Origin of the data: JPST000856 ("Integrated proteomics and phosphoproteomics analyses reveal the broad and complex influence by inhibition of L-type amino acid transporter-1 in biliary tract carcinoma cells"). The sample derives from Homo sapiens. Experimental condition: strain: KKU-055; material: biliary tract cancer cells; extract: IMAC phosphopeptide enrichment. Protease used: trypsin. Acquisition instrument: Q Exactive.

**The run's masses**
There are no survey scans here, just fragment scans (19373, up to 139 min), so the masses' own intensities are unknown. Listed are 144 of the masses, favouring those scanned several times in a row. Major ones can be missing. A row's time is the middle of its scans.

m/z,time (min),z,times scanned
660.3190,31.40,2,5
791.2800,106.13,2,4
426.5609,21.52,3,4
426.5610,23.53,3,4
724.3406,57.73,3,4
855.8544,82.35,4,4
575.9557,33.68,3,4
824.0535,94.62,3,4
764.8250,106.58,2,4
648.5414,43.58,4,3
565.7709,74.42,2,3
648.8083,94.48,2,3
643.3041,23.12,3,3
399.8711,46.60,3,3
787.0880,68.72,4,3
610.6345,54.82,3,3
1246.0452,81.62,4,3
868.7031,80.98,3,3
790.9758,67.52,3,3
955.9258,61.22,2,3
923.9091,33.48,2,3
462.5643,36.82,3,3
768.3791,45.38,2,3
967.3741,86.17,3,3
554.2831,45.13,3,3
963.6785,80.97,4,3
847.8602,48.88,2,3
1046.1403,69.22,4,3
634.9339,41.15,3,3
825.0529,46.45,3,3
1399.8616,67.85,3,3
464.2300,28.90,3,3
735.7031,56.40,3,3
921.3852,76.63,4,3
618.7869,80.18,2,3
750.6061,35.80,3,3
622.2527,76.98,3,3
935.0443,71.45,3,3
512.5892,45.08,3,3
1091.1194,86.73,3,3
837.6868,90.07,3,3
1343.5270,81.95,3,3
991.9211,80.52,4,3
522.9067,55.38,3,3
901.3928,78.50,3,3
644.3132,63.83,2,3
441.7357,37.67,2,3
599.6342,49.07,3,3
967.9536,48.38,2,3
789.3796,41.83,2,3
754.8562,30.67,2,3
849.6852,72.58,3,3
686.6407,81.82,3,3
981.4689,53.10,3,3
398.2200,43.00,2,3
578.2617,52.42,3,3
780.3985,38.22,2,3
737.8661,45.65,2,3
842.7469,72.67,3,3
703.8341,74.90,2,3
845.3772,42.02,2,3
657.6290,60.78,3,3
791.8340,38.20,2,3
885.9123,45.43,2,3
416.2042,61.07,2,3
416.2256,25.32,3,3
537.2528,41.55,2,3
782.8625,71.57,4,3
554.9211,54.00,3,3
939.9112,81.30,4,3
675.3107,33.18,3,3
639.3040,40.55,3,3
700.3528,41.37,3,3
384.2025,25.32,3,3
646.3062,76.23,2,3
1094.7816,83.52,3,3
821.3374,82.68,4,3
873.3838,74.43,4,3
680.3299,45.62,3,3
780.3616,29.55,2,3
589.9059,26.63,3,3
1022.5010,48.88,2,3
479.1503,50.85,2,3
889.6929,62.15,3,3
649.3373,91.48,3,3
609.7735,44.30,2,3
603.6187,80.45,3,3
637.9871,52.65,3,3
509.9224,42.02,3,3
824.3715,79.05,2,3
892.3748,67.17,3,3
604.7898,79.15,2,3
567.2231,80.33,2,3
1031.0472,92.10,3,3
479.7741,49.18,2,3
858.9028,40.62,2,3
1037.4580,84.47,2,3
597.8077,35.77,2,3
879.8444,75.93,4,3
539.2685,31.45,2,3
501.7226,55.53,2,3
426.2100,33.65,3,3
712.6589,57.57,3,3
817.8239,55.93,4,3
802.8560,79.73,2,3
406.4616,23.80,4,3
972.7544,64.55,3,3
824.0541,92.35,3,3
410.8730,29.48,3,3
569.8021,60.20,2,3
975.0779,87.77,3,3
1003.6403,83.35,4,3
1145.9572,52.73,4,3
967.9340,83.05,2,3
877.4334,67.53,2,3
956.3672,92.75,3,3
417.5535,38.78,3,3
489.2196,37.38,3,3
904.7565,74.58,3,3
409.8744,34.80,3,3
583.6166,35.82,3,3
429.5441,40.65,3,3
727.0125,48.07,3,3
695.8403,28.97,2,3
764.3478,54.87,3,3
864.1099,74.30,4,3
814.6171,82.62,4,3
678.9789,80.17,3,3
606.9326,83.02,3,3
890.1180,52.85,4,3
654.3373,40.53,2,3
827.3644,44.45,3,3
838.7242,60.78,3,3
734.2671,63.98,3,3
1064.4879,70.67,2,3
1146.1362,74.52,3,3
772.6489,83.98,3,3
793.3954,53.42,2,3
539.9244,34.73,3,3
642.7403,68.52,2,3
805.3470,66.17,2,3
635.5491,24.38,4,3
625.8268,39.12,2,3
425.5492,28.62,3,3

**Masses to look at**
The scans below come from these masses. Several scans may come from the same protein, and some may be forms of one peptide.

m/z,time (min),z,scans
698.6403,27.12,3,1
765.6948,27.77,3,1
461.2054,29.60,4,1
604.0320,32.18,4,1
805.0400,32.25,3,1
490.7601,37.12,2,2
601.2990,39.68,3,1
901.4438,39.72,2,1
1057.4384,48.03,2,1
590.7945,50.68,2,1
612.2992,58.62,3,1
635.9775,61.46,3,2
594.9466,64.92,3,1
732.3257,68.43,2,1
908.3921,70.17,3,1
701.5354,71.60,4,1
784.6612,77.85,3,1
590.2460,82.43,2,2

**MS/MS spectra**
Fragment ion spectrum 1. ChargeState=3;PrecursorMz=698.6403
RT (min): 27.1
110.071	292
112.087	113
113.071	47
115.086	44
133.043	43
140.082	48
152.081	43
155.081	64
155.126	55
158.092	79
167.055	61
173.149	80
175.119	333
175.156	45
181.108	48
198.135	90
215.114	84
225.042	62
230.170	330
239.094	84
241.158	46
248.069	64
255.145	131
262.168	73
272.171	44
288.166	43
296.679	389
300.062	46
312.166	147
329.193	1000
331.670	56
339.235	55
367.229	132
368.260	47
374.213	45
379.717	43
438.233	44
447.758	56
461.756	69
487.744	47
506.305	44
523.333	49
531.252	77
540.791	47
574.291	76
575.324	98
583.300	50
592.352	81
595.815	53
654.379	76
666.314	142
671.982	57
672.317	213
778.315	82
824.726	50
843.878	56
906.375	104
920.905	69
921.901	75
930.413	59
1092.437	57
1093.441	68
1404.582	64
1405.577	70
Peptide matches: {"[TMT6plex]-HRS[Phospho]PSGAGEGASC[Carbamidomethyl]SDGPR": "99%"}
What each peak is: H immonium (110.07); R-17 immonium (112.09); C(cam) immonium (133.04); internal GP (155.08); y1-17 (158.09); y1 (175.12); cleaved tag (230.17); internal SC[Carbamidomethyl] (248.07); y2-17 (255.15); b2^2 (262.17); y2 (272.17); b3-98^2 (296.68); y3-17 (312.17); y3 (329.19); a1 (339.24); b1 (367.23); b2-17 (506.31); b2 (523.33); y5 (531.25); b10-98^2 (574.29); b3-98 (592.35); b3-18 (672.32); y7 (778.32); y9 (906.38); y11 (1092.44); y11 iso1 (1093.44); y15 (1404.58); y15 iso1 (1405.58)

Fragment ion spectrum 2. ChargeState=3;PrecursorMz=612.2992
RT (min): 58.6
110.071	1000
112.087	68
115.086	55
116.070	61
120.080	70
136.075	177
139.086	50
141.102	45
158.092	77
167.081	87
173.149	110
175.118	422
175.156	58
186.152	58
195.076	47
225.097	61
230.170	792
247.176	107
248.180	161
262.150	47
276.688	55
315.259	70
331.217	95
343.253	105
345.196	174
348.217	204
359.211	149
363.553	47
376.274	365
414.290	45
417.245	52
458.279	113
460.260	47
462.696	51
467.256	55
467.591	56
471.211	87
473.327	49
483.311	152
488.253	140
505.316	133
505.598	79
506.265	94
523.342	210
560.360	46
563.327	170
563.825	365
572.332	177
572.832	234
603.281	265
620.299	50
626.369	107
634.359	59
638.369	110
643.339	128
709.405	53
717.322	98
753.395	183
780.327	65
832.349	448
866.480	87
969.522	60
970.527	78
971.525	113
Peptide matches: {"[TMT6plex]-EEN[Deamidated]NDHLDDFK[TMT6plex]": "95%"}
What each peak is: H immonium (110.07); F immonium (120.08); cleaved tag (230.17); a1 (331.22); b1 (359.21); y1 (376.27); a2 (460.26); b2 (488.25); y2 (523.34); b3 (603.28); y3 (638.37); b4 (717.32); y4 (753.40); b5 (832.35); y5 (866.48)

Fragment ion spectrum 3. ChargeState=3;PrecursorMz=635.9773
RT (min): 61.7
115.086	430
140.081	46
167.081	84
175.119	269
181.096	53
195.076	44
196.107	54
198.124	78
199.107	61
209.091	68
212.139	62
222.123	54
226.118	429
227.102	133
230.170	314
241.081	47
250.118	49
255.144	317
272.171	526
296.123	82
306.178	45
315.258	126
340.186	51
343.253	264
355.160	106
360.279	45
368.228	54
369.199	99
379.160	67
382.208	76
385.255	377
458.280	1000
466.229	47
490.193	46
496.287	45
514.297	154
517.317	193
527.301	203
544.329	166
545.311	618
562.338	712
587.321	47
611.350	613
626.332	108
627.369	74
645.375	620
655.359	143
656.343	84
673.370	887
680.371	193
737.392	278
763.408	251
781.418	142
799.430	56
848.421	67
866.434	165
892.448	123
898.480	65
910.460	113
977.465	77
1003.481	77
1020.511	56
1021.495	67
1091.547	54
Peptide matches: {"[TMT6plex]-LDSQPQETS[Phospho]PELPR": "95%"}
What each peak is: y1 (175.12); internal QP-28 (198.12); internal PE-28 (199.11); internal PE-18 (209.09); internal QP (226.12); internal PE (227.10); cleaved tag (230.17); y2-17 (255.14); y2 (272.17); y5^2 (306.18); a1 (315.26); internal PEL (340.19); b1 (343.25); internal PQE (355.16); y3-17 (368.23); y3 (385.26); b2 (458.28); y4-18 (496.29); y4 (514.30); a3 (517.32); b3-18 (527.30); b3 (545.31); y5 (611.35); a4 (645.38); b4-18 (655.36); b4-17 (656.34); b4 (673.37); y6-98 (680.37); y7-98 (781.42); b6 (898.48); y8-98 (910.46)

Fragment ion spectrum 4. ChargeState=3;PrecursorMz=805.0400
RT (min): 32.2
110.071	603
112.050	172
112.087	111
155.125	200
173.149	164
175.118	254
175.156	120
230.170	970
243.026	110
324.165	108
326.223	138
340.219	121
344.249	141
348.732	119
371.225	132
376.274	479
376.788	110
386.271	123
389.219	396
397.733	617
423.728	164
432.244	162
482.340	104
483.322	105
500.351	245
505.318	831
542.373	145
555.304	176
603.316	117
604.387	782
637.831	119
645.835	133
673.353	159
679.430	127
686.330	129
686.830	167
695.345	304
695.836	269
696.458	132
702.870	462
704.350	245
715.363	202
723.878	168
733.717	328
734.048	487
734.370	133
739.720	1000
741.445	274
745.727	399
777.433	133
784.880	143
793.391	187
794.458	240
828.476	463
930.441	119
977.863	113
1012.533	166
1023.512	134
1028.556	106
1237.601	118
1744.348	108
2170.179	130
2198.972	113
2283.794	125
Peptide matches: {"[TMT6plex]-RRHDS[Phospho]VENSDS[Phospho]HVEK[TMT6plex]": "80%", "[TMT6plex]-RRHDS[Phospho]VENS[Phospho]DSHVEK[TMT6plex]": "10%", "[TMT6plex]-RRHDSVENS[Phospho]DS[Phospho]HVEK[TMT6plex]": "5%"}
Too few site-determining ions to place the modification firmly.
What each peak is under the best match: H immonium (110.07); R-17 immonium (112.09); cleaved tag (230.17); b3^2 (340.22); y4^2 (371.23); y1 (376.27); b1 (386.27); b4-17^2 (389.22); b4^2 (397.73); b5-98^2 (432.24); y2 (505.32); b2 (542.37); b8-98^2 (603.32); y3 (604.39); b3 (679.43); b10-98^2 (704.35); y4 (741.45); b4-17 (777.43); b4 (794.46); y7-98 (1012.53)

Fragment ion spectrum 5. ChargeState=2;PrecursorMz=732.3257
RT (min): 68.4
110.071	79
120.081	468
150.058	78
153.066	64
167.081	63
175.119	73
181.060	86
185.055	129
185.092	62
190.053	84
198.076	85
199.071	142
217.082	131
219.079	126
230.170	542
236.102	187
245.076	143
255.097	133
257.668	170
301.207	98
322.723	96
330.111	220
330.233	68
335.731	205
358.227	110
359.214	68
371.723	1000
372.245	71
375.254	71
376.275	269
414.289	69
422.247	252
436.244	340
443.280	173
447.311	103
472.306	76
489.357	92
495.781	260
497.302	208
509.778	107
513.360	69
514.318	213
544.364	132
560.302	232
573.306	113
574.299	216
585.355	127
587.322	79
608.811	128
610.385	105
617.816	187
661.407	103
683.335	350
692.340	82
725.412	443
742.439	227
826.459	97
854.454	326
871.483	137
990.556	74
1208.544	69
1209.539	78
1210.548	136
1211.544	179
Peptide matches: {"[TMT6plex]-QRIDEFES[Phospho]M": "99%"}
What each peak is: F immonium (120.08); y1 (150.06); internal DE-28 (217.08); y2-98 (219.08); cleaved tag (230.17); internal DE (245.08); a1 (330.23); b1 (358.23); b4^2 (371.72); b5^2 (436.24); b2-17 (497.30); b6^2 (509.78); b7^2 (574.30); b8-98^2 (608.81); b3-17 (610.39); p-98^2 (683.34); b4-17 (725.41); b4 (742.44); b5-17 (854.45); b5 (871.48)

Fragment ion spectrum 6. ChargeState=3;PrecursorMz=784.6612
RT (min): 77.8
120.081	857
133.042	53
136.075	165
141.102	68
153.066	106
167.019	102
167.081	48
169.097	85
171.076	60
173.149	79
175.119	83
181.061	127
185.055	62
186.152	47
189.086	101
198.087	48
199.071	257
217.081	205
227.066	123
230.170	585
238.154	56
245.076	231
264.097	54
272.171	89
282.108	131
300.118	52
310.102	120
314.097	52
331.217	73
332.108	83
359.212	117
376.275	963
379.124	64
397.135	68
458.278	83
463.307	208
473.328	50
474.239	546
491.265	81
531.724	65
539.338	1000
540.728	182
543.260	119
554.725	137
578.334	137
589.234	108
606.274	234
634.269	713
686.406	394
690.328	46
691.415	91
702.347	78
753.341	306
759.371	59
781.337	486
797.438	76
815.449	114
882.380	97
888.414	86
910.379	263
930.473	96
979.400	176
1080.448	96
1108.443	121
Peptide matches: {"[TMT6plex]-EDC[Carbamidomethyl]FES[Phospho]ESEDEFYK[TMT6plex]": "90%", "[TMT6plex]-EDC[Carbamidomethyl]FESES[Phospho]EDEFYK[TMT6plex]": "5%"}
Too few site-determining ions to place the modification firmly.
What each peak is under the best match: F immonium (120.08); C(cam) immonium (133.04); Y immonium (136.08); internal ES-28 (189.09); internal ES-18 (199.07); internal ES (217.08); internal ED-18 (227.07); cleaved tag (230.17); internal ED (245.08); internal SED-18 (314.10); a1 (331.22); internal SED (332.11); b1 (359.21); y1 (376.28); b2 (474.24); y2 (539.34); a3 (606.27); b3 (634.27); y3 (686.41); a4 (753.34); b4 (781.34); y4-18 (797.44); y4 (815.45); a5 (882.38); b5 (910.38); y5 (930.47); b6-98 (979.40); b7-98 (1108.44)

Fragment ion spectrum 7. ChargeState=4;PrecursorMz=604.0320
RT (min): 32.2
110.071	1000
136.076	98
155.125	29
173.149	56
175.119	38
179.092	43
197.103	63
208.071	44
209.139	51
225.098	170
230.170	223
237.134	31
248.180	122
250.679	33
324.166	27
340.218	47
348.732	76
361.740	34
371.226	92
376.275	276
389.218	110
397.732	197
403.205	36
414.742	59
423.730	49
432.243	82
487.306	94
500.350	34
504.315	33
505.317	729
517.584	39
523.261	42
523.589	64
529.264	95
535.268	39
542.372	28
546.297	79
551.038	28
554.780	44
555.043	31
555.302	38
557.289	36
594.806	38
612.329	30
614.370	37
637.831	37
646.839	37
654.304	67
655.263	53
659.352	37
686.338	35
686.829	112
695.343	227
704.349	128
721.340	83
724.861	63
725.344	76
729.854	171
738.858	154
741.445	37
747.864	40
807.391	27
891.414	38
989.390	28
Peptide matches: {"[TMT6plex]-RRHDS[Phospho]VENSDS[Phospho]HVEK[TMT6plex]": "70%", "[TMT6plex]-RRHDS[Phospho]VENS[Phospho]DSHVEK[TMT6plex]": "15%", "[TMT6plex]-RRHDSVENS[Phospho]DS[Phospho]HVEK[TMT6plex]": "10%"}
Too few site-determining ions to place the modification firmly.
What each peak is under the best match: H immonium (110.07); internal HV-28 (209.14); cleaved tag (230.17); internal HV (237.13); b3^2 (340.22); y4^2 (371.23); y1 (376.28); b4-17^2 (389.22); b4^2 (397.73); b5-98^2 (432.24); y2-18 (487.31); y2 (505.32); b2 (542.37); b7-98^2 (546.30); b9-98^2 (646.84); b10-98^2 (704.35); y4 (741.45); y5-17 (891.41)

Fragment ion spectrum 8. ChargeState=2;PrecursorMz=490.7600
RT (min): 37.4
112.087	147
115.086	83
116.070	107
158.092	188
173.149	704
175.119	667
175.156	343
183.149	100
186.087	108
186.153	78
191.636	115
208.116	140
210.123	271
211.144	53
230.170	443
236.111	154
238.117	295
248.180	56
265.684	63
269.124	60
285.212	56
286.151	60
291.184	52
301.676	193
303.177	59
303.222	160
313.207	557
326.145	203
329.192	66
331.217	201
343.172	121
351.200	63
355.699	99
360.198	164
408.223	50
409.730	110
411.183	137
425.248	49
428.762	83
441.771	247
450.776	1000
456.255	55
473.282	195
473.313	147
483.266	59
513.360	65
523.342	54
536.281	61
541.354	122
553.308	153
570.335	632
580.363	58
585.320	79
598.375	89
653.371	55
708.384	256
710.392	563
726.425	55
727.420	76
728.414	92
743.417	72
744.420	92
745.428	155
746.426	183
Peptide matches: unknown

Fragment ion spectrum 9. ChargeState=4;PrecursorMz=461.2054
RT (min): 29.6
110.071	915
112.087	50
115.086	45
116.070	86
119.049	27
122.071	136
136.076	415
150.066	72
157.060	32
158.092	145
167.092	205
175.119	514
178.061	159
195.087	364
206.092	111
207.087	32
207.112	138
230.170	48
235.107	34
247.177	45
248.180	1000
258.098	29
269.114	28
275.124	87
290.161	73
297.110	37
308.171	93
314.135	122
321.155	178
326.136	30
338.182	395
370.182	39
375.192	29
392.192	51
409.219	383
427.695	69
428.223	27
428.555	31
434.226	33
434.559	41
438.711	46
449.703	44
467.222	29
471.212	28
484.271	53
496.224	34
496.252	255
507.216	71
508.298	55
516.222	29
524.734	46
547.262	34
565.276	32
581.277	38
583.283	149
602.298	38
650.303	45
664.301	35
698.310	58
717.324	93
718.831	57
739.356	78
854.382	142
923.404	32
Peptide matches: {"[TMT6plex]-IGHHSTS[Phospho]DDSSAYR": "90%"}
What each peak is: H immonium (110.07); R-17 immonium (112.09); Y immonium (136.08); y1-17 (158.09); internal GH-28 (167.09); y1 (175.12); internal GH (195.09); internal AY-28 (207.11); cleaved tag (230.17); internal AY (235.11); internal HH (275.12); y2-17 (321.16); y2 (338.18); y3-17 (392.19); y3 (409.22); y4 (496.25); y5-18 (565.28); b9-98^2 (581.28); y5 (583.28); y6 (698.31)

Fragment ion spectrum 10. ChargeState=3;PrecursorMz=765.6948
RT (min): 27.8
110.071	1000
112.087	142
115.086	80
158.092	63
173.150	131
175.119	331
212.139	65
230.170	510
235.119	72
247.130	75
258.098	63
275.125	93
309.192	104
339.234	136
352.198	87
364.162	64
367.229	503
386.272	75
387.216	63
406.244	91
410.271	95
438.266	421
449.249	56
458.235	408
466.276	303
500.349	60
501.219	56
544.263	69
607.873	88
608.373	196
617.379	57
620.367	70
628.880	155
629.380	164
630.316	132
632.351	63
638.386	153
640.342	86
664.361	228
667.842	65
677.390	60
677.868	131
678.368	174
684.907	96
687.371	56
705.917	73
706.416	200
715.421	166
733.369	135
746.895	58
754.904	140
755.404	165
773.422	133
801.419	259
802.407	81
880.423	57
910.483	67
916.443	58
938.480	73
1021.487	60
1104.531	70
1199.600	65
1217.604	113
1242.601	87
Peptide matches: {"[TMT6plex]-HAPEHHPGHGDRLS[Phospho]PGER": "90%"}
What each peak is: H immonium (110.07); R-17 immonium (112.09); y1-17 (158.09); y1 (175.12); cleaved tag (230.17); internal HP (235.12); internal HH-28 (247.13); internal HH (275.13); a1 (339.23); internal PEH (364.16); b1 (367.23); a2 (410.27); b2 (438.27); y4 (458.24); internal PEHH (501.22); y12-98^2 (630.32); y6-98 (640.34); b4 (664.36); a5 (773.42); b5 (801.42); y16-98^2 (880.42); a6 (910.48); b6 (938.48)

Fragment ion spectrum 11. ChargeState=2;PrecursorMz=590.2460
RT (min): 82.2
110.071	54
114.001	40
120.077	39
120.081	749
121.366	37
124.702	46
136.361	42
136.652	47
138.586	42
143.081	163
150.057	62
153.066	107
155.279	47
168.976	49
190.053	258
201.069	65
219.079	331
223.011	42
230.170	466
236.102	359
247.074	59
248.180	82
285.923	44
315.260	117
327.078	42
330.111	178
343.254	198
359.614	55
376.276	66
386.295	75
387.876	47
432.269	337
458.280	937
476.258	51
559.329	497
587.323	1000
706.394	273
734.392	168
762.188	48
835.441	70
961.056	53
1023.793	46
Relative to scan 5, this peptide measures about 284.16 Da lighter. Recurring here: scan 5's y1. Shifted by that mass: scan 5's b4 to 458.28 (b2 here), b5 to 587.32 (b3 here).
Peptide matches: {"[TMT6plex]-IDEFES[Phospho]M": "99%"}
What each peak is: F immonium (120.08); y1 (150.06); y2-98 (219.08); cleaved tag (230.17); a1 (315.26); b1 (343.25); b2 (458.28); a3 (559.33); b3 (587.32); a4 (706.39); b4 (734.39)

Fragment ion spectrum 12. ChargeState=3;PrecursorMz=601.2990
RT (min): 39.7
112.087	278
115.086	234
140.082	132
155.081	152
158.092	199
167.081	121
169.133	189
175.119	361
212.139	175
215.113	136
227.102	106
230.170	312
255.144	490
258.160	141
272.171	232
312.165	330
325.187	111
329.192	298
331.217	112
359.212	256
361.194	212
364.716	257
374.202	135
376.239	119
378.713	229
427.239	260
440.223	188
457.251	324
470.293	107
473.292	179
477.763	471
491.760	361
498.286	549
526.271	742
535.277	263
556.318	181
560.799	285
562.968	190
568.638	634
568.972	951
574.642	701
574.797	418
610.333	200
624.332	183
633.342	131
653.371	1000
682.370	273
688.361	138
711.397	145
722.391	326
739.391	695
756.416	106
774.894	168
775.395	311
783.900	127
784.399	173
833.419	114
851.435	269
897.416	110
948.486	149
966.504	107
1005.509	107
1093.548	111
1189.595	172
Peptide matches: {"[TMT6plex]-ERPSGPES[Phospho]PVQGPR": "99%"}
What each peak is: R-17 immonium (112.09); internal GP (155.08); y1-17 (158.09); y1 (175.12); internal PE (227.10); cleaved tag (230.17); y2-17 (255.14); b2^2 (258.16); y2 (272.17); y3-17 (312.17); internal PVQ (325.19); y3 (329.19); a1 (331.22); b1 (359.21); b5^2 (378.71); b6^2 (427.24); y4-17 (440.22); y4 (457.25); b7^2 (491.76); b2-17 (498.29); b8-98^2 (526.27); y5 (556.32); p-98^3 (568.64); p-98^3 iso1 (568.97); b9-98^2 (574.80); b10-98^2 (624.33); y6 (653.37); b4-17 (682.37); b11-98^2 (688.36); y7-98 (722.39); b5-17 (739.39); b5 (756.42); y8-98 (851.44); y9-98 (948.49); y10-98 (1005.51); y12-98 (1189.60)

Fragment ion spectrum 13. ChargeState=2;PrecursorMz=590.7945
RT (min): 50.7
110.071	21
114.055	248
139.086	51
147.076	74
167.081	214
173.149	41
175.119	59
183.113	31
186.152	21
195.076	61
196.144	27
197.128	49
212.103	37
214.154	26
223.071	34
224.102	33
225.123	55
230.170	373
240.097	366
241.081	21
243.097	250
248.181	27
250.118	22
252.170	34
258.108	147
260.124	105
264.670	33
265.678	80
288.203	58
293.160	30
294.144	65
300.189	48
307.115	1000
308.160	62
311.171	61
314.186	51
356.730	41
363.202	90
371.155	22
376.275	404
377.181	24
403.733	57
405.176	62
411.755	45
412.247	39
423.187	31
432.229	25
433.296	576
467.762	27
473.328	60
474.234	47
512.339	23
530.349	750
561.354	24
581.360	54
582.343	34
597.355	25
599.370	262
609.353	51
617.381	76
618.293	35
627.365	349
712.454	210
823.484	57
Peptide matches: {"[Acetyl]-AEQLS[Phospho]PGK[TMT6plex]": "99%"}
What each peak is: b1 (114.06); cleaved tag (230.17); b2 (243.10); y4-98^2 (300.19); y5-98^2 (356.73); b3 (371.16); y1 (376.28); y2 (433.30); y3-18 (512.34); y3 (530.35); y4-98 (599.37); y5-98 (712.45)

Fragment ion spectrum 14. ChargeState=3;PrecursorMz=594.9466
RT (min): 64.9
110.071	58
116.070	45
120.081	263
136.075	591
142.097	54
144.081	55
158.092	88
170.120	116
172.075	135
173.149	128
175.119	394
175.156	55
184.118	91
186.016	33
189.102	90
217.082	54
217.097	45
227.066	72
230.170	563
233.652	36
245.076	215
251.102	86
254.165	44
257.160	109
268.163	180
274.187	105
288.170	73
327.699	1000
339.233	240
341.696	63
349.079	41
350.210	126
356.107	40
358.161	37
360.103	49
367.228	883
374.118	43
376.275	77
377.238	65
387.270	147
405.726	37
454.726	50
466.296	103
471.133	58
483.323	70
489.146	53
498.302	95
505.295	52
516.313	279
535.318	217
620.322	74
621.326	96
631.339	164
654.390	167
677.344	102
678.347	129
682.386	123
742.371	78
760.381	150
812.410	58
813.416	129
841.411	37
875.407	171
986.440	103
Peptide matches: {"[TMT6plex]-HVS[Phospho]FQDEDEIVR": "99%"}
What each peak is: H immonium (110.07); F immonium (120.08); y1-17 (158.09); y1 (175.12); b1^2 (184.12); internal DE-28 (217.08); internal DE-18 (227.07); cleaved tag (230.17); b2^2 (233.65); internal DE (245.08); y2-17 (257.16); b3-98^2 (268.16); y2 (274.19); a1 (339.23); b4-98^2 (341.70); internal EDE-18 (356.11); internal DEI (358.16); internal DED (360.10); b1 (367.23); internal EDE (374.12); y3 (387.27); b5-98^2 (405.73); b2 (466.30); internal DEDE (489.15); y4-18 (498.30); y4 (516.31); b3-98 (535.32); y5 (631.34); b4-98 (682.39); y6-18 (742.37); y6 (760.38); y7 (875.41); y8-17 (986.44)

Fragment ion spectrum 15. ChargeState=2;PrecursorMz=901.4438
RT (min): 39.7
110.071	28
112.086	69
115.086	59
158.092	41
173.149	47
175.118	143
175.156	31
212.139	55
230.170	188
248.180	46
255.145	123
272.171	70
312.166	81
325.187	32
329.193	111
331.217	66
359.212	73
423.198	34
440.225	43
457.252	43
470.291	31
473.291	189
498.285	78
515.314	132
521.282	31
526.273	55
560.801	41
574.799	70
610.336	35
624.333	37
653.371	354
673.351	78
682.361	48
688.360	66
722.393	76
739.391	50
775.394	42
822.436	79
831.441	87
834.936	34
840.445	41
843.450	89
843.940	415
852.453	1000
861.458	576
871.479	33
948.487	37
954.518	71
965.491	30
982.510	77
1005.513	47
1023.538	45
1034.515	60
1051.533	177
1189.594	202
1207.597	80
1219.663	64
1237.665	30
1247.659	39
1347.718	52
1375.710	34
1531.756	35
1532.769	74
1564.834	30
Same neutral mass as scan 12, in a different charge state and at about the same time. Shared peaks include scan 12's b1, y1, y2, y3, y4 and y6.
Peptide matches: {"[TMT6plex]-ERPSGPES[Phospho]PVQGPR": "99%"}
What each peak is: R-17 immonium (112.09); y1-17 (158.09); y1 (175.12); cleaved tag (230.17); y2-17 (255.15); y2 (272.17); y3-17 (312.17); internal PVQ (325.19); y3 (329.19); a1 (331.22); b1 (359.21); y4-17 (440.23); y4 (457.25); b2-17 (498.29); b2 (515.31); b8-98^2 (526.27); b9-98^2 (574.80); b10-98^2 (624.33); y6 (653.37); y13-98^2 (673.35); b11-98^2 (688.36); y7-98 (722.39); b5-17 (739.39); p-98^2 (852.45); y9-98 (948.49); a7 (954.52); b7-17 (965.49); b7 (982.51); y10-98 (1005.51); b8-98 (1051.53); y12-98 (1189.59); b10-98 (1247.66); b11-98 (1375.71)

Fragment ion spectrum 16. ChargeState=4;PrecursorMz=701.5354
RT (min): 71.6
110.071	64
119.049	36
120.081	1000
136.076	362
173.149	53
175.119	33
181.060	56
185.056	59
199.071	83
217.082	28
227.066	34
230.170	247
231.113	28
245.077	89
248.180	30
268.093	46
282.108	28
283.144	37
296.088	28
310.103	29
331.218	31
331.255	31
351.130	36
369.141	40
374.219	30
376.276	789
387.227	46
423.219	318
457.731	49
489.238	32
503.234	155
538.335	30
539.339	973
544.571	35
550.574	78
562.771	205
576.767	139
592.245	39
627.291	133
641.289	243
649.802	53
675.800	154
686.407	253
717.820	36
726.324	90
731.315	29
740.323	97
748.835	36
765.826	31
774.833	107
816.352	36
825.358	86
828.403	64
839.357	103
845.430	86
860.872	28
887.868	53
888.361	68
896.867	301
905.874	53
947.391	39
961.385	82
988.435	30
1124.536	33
Against scan 6, this peptide measures about 451.15 Da heavier. Shared peaks include scan 6's y1, y2 and y3.
Peptide matches: {"[TMT6plex]-TNREDC[Carbamidomethyl]FES[Phospho]ES[Phospho]EDEFYK[TMT6plex]": "99%"}
What each peak is: F immonium (120.08); Y immonium (136.08); internal ED-28 (217.08); internal ED-18 (227.07); cleaved tag (230.17); internal ED (245.08); b1 (331.22); y1 (376.28); b5^2 (423.22); b6^2 (503.23); y2 (539.34); b7^2 (576.77); b8^2 (641.29); b9-98^2 (675.80); y3 (686.41); b10-98^2 (740.32); b5-17 (828.40); b5 (845.43); b6-17 (988.44)

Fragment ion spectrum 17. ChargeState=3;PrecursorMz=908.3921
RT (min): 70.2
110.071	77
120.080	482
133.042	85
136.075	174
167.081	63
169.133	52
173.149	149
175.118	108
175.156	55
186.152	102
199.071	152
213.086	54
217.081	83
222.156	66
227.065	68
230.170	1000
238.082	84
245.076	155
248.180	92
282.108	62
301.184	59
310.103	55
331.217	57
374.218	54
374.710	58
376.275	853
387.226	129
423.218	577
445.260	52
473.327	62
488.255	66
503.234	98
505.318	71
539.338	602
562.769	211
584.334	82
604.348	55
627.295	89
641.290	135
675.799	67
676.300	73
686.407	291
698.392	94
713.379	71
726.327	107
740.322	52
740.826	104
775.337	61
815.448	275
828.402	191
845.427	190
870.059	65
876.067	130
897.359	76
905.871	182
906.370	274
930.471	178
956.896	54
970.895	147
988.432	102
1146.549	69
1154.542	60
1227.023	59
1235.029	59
Against scan 16, this peptide measures about 79.96 Da lighter. The peaks in common include that scan's b1, b5, b5^2, b6^2, b8^2, y1, y2 and y3.
Peptide matches: {"[TMT6plex]-TNREDC[Carbamidomethyl]FES[Phospho]ESEDEFYK[TMT6plex]": "99%"}
What each peak is: F immonium (120.08); C(cam) immonium (133.04); Y immonium (136.08); internal ES-18 (199.07); internal ES (217.08); internal ED-18 (227.07); cleaved tag (230.17); internal ED (245.08); b3^2 (301.18); b1 (331.22); y1 (376.28); b5^2 (423.22); b2 (445.26); b6^2 (503.23); y2 (539.34); b3-17 (584.33); b8^2 (641.29); b9-98^2 (675.80); b9-98^2 iso1 (676.30); y3 (686.41); b4-17 (713.38); b10-98^2 (740.32); y4 (815.45); b5-17 (828.40); b5 (845.43); b13-98^2 (905.87); b13-98^2 iso1 (906.37); y5 (930.47); b6-17 (988.43); y7 (1146.55)

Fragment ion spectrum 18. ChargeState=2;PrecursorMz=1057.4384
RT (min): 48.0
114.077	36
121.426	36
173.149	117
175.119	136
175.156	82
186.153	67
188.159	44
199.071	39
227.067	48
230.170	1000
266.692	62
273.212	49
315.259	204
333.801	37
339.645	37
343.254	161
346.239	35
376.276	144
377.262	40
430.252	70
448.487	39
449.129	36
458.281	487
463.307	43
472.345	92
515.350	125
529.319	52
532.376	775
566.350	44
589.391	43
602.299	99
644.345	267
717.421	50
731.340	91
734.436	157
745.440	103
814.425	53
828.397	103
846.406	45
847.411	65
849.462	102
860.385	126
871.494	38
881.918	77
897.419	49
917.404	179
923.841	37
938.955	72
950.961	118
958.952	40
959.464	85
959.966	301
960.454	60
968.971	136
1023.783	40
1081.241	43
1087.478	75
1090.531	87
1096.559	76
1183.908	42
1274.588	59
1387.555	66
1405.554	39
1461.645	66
Peptide matches: {"[TMT6plex]-LDADS[Phospho]DS[Phospho]GDDSDK[TMT6plex]R": "99%"}
What each peak is: y1 (175.12); cleaved tag (230.17); a1 (315.26); b1 (343.25); b2 (458.28); y2-17 (515.35); b3 (529.32); y2 (532.38); b4 (644.35); y4 (734.44); b6-98 (828.40); y5 (849.46); y8-98 (1090.53)

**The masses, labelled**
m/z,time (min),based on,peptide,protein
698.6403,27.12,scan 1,[TMT6plex]-HRS[Phospho]PSGAGEGASC[Carbamidomethyl]SDGPR,GPRIN1
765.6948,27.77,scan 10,[TMT6plex]-HAPEHHPGHGDRLS[Phospho]PGER,USP42
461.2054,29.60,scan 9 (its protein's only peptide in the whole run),[TMT6plex]-IGHHSTS[Phospho]DDSSAYR,BCKDHA (rests on one peptide)
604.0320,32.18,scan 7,[TMT6plex]-RRHDS[Phospho]VENSDS[Phospho]HVEK[TMT6plex] (site uncertain),USP42
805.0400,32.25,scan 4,[TMT6plex]-RRHDS[Phospho]VENSDS[Phospho]HVEK[TMT6plex] (site uncertain),USP42
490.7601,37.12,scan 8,unknown,-
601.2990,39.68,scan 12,[TMT6plex]-ERPSGPES[Phospho]PVQGPR,KMT2B
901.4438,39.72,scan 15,[TMT6plex]-ERPSGPES[Phospho]PVQGPR,KMT2B
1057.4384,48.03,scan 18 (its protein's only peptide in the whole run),[TMT6plex]-LDADS[Phospho]DS[Phospho]GDDSDK[TMT6plex]R,KIF1B (rests on one peptide)
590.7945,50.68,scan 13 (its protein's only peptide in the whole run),[Acetyl]-AEQLS[Phospho]PGK[TMT6plex],RNF113A (rests on one peptide)
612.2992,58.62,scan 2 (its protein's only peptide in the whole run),[TMT6plex]-EEN[Deamidated]NDHLDDFK[TMT6plex],USP8 (rests on one peptide)
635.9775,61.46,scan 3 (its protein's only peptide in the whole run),[TMT6plex]-LDSQPQETS[Phospho]PELPR,TRAFD1 (rests on one peptide)
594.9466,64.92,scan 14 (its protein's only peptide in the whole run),[TMT6plex]-HVS[Phospho]FQDEDEIVR,SPRED1 (rests on one peptide)
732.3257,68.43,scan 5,[TMT6plex]-QRIDEFES[Phospho]M,MSN (or a close relative)
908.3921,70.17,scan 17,[TMT6plex]-TNREDC[Carbamidomethyl]FES[Phospho]ESEDEFYK[TMT6plex],GPRASP2
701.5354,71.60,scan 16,[TMT6plex]-TNREDC[Carbamidomethyl]FES[Phospho]ES[Phospho]EDEFYK[TMT6plex],GPRASP2
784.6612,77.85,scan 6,[TMT6plex]-EDC[Carbamidomethyl]FES[Phospho]ESEDEFYK[TMT6plex] (site uncertain),GPRASP2
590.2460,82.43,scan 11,[TMT6plex]-IDEFES[Phospho]M,MSN (or a close relative)

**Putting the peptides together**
- Scans 4, 7 and 10: 2 peptides of Ubiquitin carboxyl-terminal hydrolase 42 (USP42, Q9H9J4). These scans cover residues 994-1011 and 1162-1176 of its 1324 residues.
- Scans 5 and 11: 2 peptides of Moesin (MSN, P26038). These scans cover residues 569-577 of its 577 residues. Each could also come from a close relative.
- Scans 6, 16 and 17: 2 peptides of G-protein coupled receptor-associated sorting protein 2 (GPRASP2, Q96D09). These scans cover residues 320-336 of its 838 residues.